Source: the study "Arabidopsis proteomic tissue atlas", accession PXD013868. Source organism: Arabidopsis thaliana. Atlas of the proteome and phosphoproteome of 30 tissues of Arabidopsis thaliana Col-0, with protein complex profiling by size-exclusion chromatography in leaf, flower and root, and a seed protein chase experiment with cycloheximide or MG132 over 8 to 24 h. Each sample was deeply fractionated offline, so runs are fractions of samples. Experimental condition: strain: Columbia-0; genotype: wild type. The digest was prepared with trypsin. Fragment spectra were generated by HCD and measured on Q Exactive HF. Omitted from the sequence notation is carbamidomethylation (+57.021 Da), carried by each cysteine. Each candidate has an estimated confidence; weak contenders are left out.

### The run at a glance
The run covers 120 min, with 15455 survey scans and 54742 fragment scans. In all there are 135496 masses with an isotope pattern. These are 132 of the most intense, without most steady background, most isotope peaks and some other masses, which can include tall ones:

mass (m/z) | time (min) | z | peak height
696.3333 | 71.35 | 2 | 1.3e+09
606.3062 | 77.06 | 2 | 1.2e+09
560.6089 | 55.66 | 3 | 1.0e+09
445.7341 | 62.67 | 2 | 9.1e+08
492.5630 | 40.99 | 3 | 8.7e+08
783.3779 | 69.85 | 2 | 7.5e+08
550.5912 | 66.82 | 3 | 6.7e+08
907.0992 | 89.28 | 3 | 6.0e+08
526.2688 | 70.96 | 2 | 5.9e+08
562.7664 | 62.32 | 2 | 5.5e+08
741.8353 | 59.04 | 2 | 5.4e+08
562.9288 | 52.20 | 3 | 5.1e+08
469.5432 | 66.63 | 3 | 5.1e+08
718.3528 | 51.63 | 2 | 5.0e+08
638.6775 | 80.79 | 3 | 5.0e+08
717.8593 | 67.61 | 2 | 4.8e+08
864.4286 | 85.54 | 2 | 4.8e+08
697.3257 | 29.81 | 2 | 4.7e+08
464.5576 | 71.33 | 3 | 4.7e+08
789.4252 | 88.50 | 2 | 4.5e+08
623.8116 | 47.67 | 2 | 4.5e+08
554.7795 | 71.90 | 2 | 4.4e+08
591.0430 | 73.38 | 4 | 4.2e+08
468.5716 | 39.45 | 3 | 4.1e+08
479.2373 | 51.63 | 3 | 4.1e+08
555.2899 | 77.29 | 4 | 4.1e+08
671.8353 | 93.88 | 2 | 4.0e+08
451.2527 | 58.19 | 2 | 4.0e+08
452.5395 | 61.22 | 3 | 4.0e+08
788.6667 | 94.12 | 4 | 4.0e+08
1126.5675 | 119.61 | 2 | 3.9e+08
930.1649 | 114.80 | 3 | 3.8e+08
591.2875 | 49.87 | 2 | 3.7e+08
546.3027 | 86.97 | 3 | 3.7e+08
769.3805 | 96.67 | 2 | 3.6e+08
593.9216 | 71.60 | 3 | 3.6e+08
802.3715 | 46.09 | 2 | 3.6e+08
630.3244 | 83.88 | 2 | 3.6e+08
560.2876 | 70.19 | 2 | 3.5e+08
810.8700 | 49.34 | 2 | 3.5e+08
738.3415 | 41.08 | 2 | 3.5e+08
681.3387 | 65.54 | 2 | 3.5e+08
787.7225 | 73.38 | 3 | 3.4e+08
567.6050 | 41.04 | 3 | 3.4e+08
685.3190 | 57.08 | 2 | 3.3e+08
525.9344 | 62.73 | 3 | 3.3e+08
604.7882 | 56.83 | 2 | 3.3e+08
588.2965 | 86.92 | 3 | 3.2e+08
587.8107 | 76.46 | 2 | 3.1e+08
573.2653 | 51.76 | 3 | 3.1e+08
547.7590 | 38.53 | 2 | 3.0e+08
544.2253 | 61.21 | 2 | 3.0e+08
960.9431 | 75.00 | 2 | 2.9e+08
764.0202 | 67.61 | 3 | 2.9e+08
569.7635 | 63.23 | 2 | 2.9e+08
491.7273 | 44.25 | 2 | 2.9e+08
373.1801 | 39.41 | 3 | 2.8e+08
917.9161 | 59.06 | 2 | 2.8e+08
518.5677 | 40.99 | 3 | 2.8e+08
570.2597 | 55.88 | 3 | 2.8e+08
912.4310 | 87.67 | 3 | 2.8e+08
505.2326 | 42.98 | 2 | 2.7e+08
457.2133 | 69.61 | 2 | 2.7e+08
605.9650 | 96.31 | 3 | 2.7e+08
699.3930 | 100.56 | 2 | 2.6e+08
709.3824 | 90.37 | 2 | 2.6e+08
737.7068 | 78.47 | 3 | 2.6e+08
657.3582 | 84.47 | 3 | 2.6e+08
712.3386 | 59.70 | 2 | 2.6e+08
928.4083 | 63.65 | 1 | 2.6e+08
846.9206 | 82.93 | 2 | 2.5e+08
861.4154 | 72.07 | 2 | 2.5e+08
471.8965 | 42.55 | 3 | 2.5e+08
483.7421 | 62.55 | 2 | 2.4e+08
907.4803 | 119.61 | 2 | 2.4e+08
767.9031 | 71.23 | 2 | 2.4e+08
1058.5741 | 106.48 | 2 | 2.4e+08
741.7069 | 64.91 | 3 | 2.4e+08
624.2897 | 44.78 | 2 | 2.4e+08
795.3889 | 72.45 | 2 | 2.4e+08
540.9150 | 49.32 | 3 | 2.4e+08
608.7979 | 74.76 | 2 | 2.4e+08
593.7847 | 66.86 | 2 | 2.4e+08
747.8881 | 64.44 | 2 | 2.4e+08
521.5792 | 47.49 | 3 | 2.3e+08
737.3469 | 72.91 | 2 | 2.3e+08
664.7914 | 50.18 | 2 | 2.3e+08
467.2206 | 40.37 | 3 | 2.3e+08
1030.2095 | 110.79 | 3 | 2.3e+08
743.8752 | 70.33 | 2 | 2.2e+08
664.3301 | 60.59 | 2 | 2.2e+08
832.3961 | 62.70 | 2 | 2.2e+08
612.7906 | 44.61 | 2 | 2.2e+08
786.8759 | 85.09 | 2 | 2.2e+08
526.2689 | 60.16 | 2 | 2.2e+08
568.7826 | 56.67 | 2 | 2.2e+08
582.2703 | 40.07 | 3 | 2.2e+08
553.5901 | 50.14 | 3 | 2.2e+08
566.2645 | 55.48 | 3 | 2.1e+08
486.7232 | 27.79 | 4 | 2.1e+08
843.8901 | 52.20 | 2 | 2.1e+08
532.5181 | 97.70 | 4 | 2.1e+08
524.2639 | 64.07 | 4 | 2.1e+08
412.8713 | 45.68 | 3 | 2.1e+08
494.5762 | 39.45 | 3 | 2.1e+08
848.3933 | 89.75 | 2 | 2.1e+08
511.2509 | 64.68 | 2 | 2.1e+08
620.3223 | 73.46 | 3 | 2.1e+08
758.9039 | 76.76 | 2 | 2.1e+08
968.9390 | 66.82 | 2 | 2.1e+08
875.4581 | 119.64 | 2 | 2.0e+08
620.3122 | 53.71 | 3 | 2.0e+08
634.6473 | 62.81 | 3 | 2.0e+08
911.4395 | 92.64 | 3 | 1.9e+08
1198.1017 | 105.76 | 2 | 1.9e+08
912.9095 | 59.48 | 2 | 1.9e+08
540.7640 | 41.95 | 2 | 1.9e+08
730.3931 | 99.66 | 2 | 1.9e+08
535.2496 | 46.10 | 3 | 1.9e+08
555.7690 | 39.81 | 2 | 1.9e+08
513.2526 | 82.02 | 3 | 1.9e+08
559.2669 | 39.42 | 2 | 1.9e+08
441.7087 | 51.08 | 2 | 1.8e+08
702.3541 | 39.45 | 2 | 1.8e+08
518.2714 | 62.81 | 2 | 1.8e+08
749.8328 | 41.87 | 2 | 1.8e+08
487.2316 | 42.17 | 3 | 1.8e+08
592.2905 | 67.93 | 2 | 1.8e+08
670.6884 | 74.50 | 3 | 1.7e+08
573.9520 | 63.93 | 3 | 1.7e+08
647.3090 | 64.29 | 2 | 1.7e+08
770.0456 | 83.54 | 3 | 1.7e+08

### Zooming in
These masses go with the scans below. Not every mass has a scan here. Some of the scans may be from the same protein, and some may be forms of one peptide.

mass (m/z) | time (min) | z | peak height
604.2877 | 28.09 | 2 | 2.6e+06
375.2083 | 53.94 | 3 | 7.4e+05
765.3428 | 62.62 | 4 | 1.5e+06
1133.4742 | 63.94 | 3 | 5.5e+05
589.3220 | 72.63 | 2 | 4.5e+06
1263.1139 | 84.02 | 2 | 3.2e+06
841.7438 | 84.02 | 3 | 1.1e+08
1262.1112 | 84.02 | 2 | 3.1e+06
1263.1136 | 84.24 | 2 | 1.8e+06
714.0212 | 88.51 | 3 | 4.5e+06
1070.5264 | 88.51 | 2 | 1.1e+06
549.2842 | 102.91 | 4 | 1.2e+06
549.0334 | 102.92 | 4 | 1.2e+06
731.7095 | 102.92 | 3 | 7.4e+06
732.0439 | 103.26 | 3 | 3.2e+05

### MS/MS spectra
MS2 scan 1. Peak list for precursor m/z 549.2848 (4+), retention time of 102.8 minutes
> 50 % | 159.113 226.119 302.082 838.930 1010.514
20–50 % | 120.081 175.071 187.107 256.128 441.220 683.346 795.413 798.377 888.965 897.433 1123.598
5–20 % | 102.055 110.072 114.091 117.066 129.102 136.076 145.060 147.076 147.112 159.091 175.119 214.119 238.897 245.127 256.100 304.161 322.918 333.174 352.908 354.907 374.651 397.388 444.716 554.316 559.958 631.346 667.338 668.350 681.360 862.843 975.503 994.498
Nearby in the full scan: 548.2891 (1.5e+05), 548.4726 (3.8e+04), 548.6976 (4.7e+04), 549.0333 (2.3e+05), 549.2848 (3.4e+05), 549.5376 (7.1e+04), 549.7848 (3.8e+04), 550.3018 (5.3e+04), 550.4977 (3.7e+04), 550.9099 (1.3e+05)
Plausible peptides:
1) GSVSSVSDITHIIVDEIHER as its M+1 isotope | very high
Protein: DExH-box ATP-dependent RNA helicase DExH6 (HVT1, F4INY4)
Ion assignments: immonium E (102.055) | immonium H (110.072) | a2 (117.066) | b2 (145.060) | internal SS-CO (147.076) | internal SV-CO (159.113) | internal SS (175.071) | y1 (175.119) | internal SV (187.107) | b3-H2O (226.119) | y2 (304.161) | y5-H2O 2+ (333.174) | y3 (441.220) | y11 2+ (681.360) | y5 (683.346) | y13 2+ (795.413) | y6 (798.377) | y14 2+ (838.930) | y7 (897.433) | y17 2+ (975.503) | y8 (1010.514) | y9 (1123.598)

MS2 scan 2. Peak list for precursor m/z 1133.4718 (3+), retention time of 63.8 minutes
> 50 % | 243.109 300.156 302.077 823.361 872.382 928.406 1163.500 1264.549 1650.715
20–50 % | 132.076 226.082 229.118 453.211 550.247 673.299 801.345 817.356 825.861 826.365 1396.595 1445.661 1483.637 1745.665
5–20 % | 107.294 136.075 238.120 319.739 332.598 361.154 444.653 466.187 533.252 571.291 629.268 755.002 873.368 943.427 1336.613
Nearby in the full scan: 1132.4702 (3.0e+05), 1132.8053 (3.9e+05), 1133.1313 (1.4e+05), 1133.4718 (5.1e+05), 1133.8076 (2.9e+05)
Plausible peptides:
1) NQNSSSNSHYTSM[Oxidation]YQPASMTGYAAQGYYDR as its M+3 isotope | high
Protein: YTH domain-containing protein ECT4 (ECT4, A0A1P8AS03)
Ion assignments: immonium Y (136.075) | b2-NH3 (226.082) | b2 (243.109) | y3 (453.211) | y5 (673.299) | y6 (801.345) | y15-NH3 2+ (817.356) | y15 2+ (825.861) | y15 2+ 13C (826.365) | y7 (872.382) | y8 (943.427) | y10 (1163.500) | y11 (1264.549) | y15 (1650.715) | b15 (1745.665)

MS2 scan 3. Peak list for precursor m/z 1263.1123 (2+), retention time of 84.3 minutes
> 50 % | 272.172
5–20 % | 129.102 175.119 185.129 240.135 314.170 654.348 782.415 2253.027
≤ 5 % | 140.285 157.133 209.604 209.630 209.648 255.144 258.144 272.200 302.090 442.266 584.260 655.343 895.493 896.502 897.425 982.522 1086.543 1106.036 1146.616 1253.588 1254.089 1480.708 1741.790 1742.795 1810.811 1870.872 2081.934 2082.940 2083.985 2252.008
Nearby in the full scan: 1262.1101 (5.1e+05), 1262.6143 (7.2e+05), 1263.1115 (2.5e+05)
Plausible peptides:
1) ALEKPDGGEFGN[Deamidated]YYSLPALNDPR as its M+1 isotope | moderate
2) ALEKPDGGEFGNYYSLPALNDPR as its M+2 isotope | very low
The 1 Da shift has two readings: isotope or deamidation.
Protein: Aconitate hydratase 1 (ACO1, Q42560)
Ion assignments (best match): a2 (157.133) | y1 (175.119) | b2 (185.129) | internal EK-H2O (240.135) | y2-NH3 (255.144) | internal EK (258.144) | y2 (272.172) | b3 (314.170) | b4 (442.266) | b6 (654.348) | y7 (782.415) | y8 (895.493) | y8 13C (896.502) | b9 (897.425) | y9 (982.522) | y20 2+ (1106.036) | precursor-H2O 2+ (1253.588) | precursor-NH3 2+ (1254.089) | y13 (1480.708) | b16 (1742.795) | y17 (1870.872) | y19 (2082.940) | b21 (2253.027)

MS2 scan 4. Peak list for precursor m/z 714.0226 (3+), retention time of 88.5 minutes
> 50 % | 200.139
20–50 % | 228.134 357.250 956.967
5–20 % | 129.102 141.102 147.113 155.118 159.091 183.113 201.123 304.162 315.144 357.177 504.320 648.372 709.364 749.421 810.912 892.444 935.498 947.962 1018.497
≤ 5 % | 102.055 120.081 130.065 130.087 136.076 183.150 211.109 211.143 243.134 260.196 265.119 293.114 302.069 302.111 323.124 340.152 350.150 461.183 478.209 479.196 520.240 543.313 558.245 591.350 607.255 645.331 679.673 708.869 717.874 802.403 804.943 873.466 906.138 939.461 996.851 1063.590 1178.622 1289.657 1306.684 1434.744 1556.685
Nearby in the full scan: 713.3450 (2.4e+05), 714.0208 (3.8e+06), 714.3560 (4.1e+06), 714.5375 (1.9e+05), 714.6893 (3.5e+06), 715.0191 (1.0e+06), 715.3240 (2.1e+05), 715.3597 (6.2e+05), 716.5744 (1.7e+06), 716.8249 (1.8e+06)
Plausible peptides:
1) NIEYWQQDKWTGSFPLK | very high
Protein: YTH domain-containing protein ECT4 (ECT4, A0A1P8AS03)
Ion assignments: immonium E (102.055) | immonium F (120.081) | y1-H2O (129.102) | y1-NH3 (130.087) | immonium Y (136.076) | y1 (147.113) | immonium W (159.091) | internal PL-CO (183.150) | a2 (200.139) | b2-NH3 (211.109) | internal PL (211.143) | b2 (228.134) | internal IE (243.134) | y2 (260.196) | internal EY-CO (265.119) | internal EY (293.114) | internal WQ (315.144) | b3-NH3 (340.152) | internal YW (350.150) | b3 (357.177) | y3 (357.250) | internal EYW-H2O (461.183) | internal YWQ (478.209) | internal EYW (479.196) | y4 (504.320) | b4 (520.240) | y5 (591.350) | internal EYWQ (607.255) | y11-NH3 2+ (645.331) | y6 (648.372) | y12-H2O 2+ (708.869) | y12-NH3 2+ (709.364) | y12 2+ (717.874) | y7 (749.421) | y13-NH3 2+ (802.403) | y13 2+ (810.912) | y14 2+ (892.444) | y8 (935.498) | y15-H2O 2+ (947.962) | y15 2+ (956.967) | y9 (1063.590) | y10 (1178.622) | y11-NH3 (1289.657) | y11 (1306.684) | y12 (1434.744)

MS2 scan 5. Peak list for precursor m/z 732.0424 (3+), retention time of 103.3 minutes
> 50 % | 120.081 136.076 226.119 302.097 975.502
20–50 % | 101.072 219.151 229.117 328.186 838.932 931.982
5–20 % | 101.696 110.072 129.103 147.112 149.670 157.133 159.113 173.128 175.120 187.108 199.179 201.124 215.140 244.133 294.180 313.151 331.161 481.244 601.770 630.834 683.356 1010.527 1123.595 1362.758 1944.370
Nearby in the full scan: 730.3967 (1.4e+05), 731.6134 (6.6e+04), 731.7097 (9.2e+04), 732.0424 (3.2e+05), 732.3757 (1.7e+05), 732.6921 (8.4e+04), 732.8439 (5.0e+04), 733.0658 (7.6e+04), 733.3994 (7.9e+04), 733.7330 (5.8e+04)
Plausible peptides:
1) GSVSSVSDITHIIVDEIHER as its M+1 isotope | high
Protein: DExH-box ATP-dependent RNA helicase DExH6 (HVT1, F4INY4)
Ion assignments: immonium H (110.072) | internal SV-CO (159.113) | y1 (175.120) | internal SV (187.108) | internal DI-CO (201.124) | internal IT (215.140) | b3-H2O (226.119) | internal DI (229.117) | b3 (244.133) | b4-H2O (313.151) | internal IVD (328.186) | b4 (331.161) | y10 2+ (630.834) | y5 (683.356) | y14 2+ (838.932) | y16 2+ (931.982) | y17 2+ (975.502) | y8 (1010.527) | y9 (1123.595)

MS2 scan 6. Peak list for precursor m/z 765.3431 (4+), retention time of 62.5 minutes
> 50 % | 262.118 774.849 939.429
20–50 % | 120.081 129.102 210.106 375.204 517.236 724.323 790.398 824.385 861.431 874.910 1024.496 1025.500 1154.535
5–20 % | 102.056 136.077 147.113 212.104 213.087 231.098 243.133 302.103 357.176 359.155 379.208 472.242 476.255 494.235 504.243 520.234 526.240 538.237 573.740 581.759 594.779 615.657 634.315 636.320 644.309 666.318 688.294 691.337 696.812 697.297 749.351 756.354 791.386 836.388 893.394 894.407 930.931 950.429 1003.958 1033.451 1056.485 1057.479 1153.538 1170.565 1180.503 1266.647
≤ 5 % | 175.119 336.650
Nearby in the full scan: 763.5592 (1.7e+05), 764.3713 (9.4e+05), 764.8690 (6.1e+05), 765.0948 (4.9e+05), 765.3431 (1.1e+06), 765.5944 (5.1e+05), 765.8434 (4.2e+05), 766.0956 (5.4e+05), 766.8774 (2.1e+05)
Plausible peptides:
1) KQTFDESNTEETVTCVLPDREECNR as its M+1 isotope | very high
Protein: YTH domain-containing protein ECT4 (ECT4, A0A1P8AS03)
Ion assignments: immonium E (102.056) | b2-H2O 2+ (120.081) | y1 (175.119) | internal PD (213.087) | internal TE (231.098) | y8 3+ (359.155) | b9-H2O 2+ (517.236) | b9 2+ (526.240) | y8 2+ (538.237) | b10-H2O 2+ (581.759) | y9 2+ (594.779) | y10 2+ (644.309) | b12-H2O 2+ (696.812) | b12-NH3 2+ (697.297) | y11 2+ (724.323) | b6 (749.351) | y12 2+ (774.849) | y13 2+ (824.385) | b7 (836.388) | y14 2+ (874.910) | y15-NH3 2+ (930.931) | y15 2+ (939.429) | b8 (950.429) | y16 2+ (1003.958) | b9-H2O (1033.451) | b10 (1180.503)

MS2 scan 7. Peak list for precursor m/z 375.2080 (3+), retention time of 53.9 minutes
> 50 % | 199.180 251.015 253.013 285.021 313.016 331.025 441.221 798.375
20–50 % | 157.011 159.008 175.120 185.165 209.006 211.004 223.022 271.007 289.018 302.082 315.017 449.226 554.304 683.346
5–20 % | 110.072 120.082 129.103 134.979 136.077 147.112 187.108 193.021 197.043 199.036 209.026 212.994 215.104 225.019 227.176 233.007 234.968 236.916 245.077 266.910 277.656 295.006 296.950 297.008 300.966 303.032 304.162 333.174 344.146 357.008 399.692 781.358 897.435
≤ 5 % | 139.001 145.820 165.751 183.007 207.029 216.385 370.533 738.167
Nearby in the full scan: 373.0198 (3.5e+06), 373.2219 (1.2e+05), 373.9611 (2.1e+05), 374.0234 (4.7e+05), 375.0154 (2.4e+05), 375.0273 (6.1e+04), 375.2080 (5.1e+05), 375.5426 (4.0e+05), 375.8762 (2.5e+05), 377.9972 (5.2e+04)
Plausible peptides:
1) IIVDEIHER | low
2) LLVDEIHER | low
Mass alone cannot separate the I and L versions.
Protein: DExH-box ATP-dependent RNA helicase DExH6 (HVT1, F4INY4) (or a close relative)
Ion assignments (best match): immonium H (110.072) | y1 (175.120) | a2 (199.180) | b2 (227.176) | y4 2+ (277.656) | y2 (304.162) | y5-H2O 2+ (333.174) | internal VDE (344.146) | y6 2+ (399.692) | y3 (441.221) | y7 2+ (449.226) | y4 (554.304) | y5 (683.346) | y6-NH3 (781.358) | y6 (798.375) | y7 (897.435)

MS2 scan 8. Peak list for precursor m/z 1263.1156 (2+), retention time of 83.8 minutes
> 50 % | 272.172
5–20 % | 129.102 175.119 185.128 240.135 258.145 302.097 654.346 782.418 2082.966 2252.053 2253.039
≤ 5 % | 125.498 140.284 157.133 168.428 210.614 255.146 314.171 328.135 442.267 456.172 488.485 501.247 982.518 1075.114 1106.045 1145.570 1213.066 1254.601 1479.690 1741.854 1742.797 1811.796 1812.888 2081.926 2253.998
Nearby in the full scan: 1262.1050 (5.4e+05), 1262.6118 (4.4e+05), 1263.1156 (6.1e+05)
Plausible peptides:
1) ALEKPDGGEFGNYYSLPALNDPR as its M+2 isotope | moderate
2) ALEKPDGGEFGN[Deamidated]YYSLPALNDPR as its M+1 isotope | very low
The 1 Da shift has two readings: isotope or deamidation.
Protein: Aconitate hydratase 1 (ACO1, Q42560)
Ion assignments (best match): a2 (157.133) | y1 (175.119) | b2 (185.128) | internal EK-H2O (240.135) | y2-NH3 (255.146) | internal EK (258.145) | y2 (272.172) | b3 (314.171) | b4 (442.267) | internal PDGGE (456.172) | y4 (501.247) | b6 (654.346) | y7 (782.418) | b21 (2252.053) | b21 13C (2253.039)

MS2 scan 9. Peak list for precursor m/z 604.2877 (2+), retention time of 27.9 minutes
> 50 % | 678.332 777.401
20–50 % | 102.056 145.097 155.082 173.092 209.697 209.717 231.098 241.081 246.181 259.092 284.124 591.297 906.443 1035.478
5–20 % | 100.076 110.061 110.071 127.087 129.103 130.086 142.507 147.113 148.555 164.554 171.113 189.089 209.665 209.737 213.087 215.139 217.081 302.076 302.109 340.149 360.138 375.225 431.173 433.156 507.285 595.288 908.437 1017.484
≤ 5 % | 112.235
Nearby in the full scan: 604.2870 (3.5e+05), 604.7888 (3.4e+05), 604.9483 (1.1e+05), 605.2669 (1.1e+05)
Plausible peptides:
1) ATEEVSSEEVK | very high
Protein: YTH domain-containing protein ECT4 (ECT4, A0A1P8AS03)
Ion assignments: immonium E (102.056) | y1-H2O (129.103) | y1-NH3 (130.086) | a2 (145.097) | y1 (147.113) | b2-H2O (155.082) | b2 (173.092) | internal SE-CO (189.089) | internal TE-H2O (213.087) | internal SE (217.081) | internal TE (231.098) | internal EE-H2O (241.081) | y2 (246.181) | internal EE (259.092) | b3-H2O (284.124) | internal TEE (360.138) | y3 (375.225) | b4 (431.173) | internal SSEE (433.156) | y5 (591.297) | precursor-H2O 2+ (595.288) | y6 (678.332) | y7 (777.401) | y8 (906.443) | y9-H2O (1017.484) | y9 (1035.478)

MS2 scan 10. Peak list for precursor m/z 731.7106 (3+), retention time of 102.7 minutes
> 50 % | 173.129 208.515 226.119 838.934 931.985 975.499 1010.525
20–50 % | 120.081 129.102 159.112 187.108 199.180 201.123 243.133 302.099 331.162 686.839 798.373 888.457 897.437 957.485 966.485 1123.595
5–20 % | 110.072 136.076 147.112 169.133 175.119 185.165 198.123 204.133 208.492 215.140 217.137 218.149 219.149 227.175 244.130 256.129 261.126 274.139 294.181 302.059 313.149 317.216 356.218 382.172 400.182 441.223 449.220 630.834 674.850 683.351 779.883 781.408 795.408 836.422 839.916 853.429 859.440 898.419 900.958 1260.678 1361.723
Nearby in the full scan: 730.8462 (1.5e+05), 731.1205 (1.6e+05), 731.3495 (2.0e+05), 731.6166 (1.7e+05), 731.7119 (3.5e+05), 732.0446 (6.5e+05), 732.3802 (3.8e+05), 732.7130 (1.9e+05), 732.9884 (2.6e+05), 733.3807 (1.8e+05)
Plausible peptides:
1) GSVSSVSDITHIIVDEIHER | very high
Protein: DExH-box ATP-dependent RNA helicase DExH6 (HVT1, F4INY4)
Ion assignments: immonium H (110.072) | internal SV-CO (159.112) | y1 (175.119) | internal SV (187.108) | internal II-CO (199.180) | internal IT (215.140) | b3-H2O (226.119) | internal II (227.175) | internal EI (243.133) | b3 (244.130) | internal SVS-H2O (256.129) | internal SVS (274.139) | b4-H2O (313.149) | b4 (331.162) | b5-H2O (400.182) | y3 (441.223) | y7 2+ (449.220) | y10 2+ (630.834) | y5 (683.351) | y13 2+ (795.408) | y6 (798.373) | y14 2+ (838.934) | y15 2+ (888.457) | y7 (897.437) | y16 2+ (931.985) | y17-H2O 2+ (966.485) | y17 2+ (975.499) | y8 (1010.525) | y9 (1123.595) | y10 (1260.678) | y11 (1361.723)

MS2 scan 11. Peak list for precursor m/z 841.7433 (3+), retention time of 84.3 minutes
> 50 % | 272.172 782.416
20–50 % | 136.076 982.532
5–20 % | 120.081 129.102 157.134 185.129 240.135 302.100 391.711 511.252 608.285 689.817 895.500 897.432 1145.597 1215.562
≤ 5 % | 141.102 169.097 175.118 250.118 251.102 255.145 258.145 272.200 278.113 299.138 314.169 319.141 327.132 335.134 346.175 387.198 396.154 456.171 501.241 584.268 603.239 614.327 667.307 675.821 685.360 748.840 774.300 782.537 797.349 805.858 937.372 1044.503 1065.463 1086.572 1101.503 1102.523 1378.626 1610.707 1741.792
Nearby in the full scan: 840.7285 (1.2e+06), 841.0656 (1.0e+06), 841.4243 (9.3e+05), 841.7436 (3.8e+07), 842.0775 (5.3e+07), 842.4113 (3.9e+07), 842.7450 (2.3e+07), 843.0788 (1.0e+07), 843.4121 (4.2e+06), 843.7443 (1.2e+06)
Plausible peptides:
1) ALEKPDGGEFGNYYSLPALNDPR | very high
Protein: Aconitate hydratase 1 (ACO1, Q42560)
Ion assignments: immonium F (120.081) | immonium Y (136.076) | internal PA-CO (141.102) | a2 (157.134) | internal PA (169.097) | y1 (175.118) | b2 (185.129) | internal EK-H2O (240.135) | internal NY-CO (250.118) | internal YS (251.102) | y2-NH3 (255.145) | internal EK (258.145) | y2 (272.172) | internal NY (278.113) | internal YY-CO (299.138) | b3 (314.169) | internal FGN (319.141) | internal YY (327.132) | internal GNY (335.134) | y3 (387.198) | y7 2+ (391.711) | internal PDGGE (456.171) | y4 (501.241) | internal PALND (511.252) | internal PDGGEF (603.239) | b12 2+ (608.285) | y5 (614.327) | y6 (685.360) | b13 2+ (689.817) | y7 (782.416) | b15-H2O 2+ (805.858) | y8 (895.500) | b9 (897.432) | y9 (982.532) | b10 (1044.503) | y10 (1145.597) | b12 (1215.562) | b13 (1378.626) | b15-H2O (1610.707) | b16 (1741.792)

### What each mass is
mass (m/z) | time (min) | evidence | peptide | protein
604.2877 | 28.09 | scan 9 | ATEEVSSEEVK | ECT4
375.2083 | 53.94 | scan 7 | IIVDEIHER (I or L uncertain) | HVT1 (or a close relative)
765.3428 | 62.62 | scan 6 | KQTFDESNTEETVTCVLPDREECNR as its M+1 isotope | ECT4
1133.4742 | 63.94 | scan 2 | NQNSSSNSHYTSM[Oxidation]YQPASMTGYAAQGYYDR as its M+3 isotope | ECT4
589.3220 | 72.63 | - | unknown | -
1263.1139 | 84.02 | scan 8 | ALEKPDGGEFGNYYSLPALNDPR as its M+2 isotope (uncertain) | ACO1
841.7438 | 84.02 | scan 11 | ALEKPDGGEFGNYYSLPALNDPR | ACO1
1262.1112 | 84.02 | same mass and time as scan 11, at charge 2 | ALEKPDGGEFGNYYSLPALNDPR | ACO1
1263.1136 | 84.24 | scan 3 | ALEKPDGGEFGN[Deamidated]YYSLPALNDPR as its M+1 isotope (uncertain) | ACO1
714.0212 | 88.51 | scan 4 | NIEYWQQDKWTGSFPLK | ECT4
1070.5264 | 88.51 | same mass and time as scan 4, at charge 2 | NIEYWQQDKWTGSFPLK | ECT4
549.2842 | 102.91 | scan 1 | GSVSSVSDITHIIVDEIHER as its M+1 isotope | HVT1
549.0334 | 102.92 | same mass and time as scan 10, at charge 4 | GSVSSVSDITHIIVDEIHER | HVT1
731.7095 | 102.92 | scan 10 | GSVSSVSDITHIIVDEIHER | HVT1
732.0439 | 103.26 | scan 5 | GSVSSVSDITHIIVDEIHER as its M+1 isotope | HVT1

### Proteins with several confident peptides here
- Scans 1, 5, 7 and 10: 2 peptides of DExH-box ATP-dependent RNA helicase DExH6 (HVT1, F4INY4). These scans cover residues 299-318 of its 1299 residues. 1 of the peptides could also come from a close relative.
- Scans 2, 4, 6 and 9: 4 peptides of YTH domain-containing protein ECT4 (ECT4, A0A1P8AS03). These scans cover residues 266-295, 369-404 and 489-505 of its 605 residues.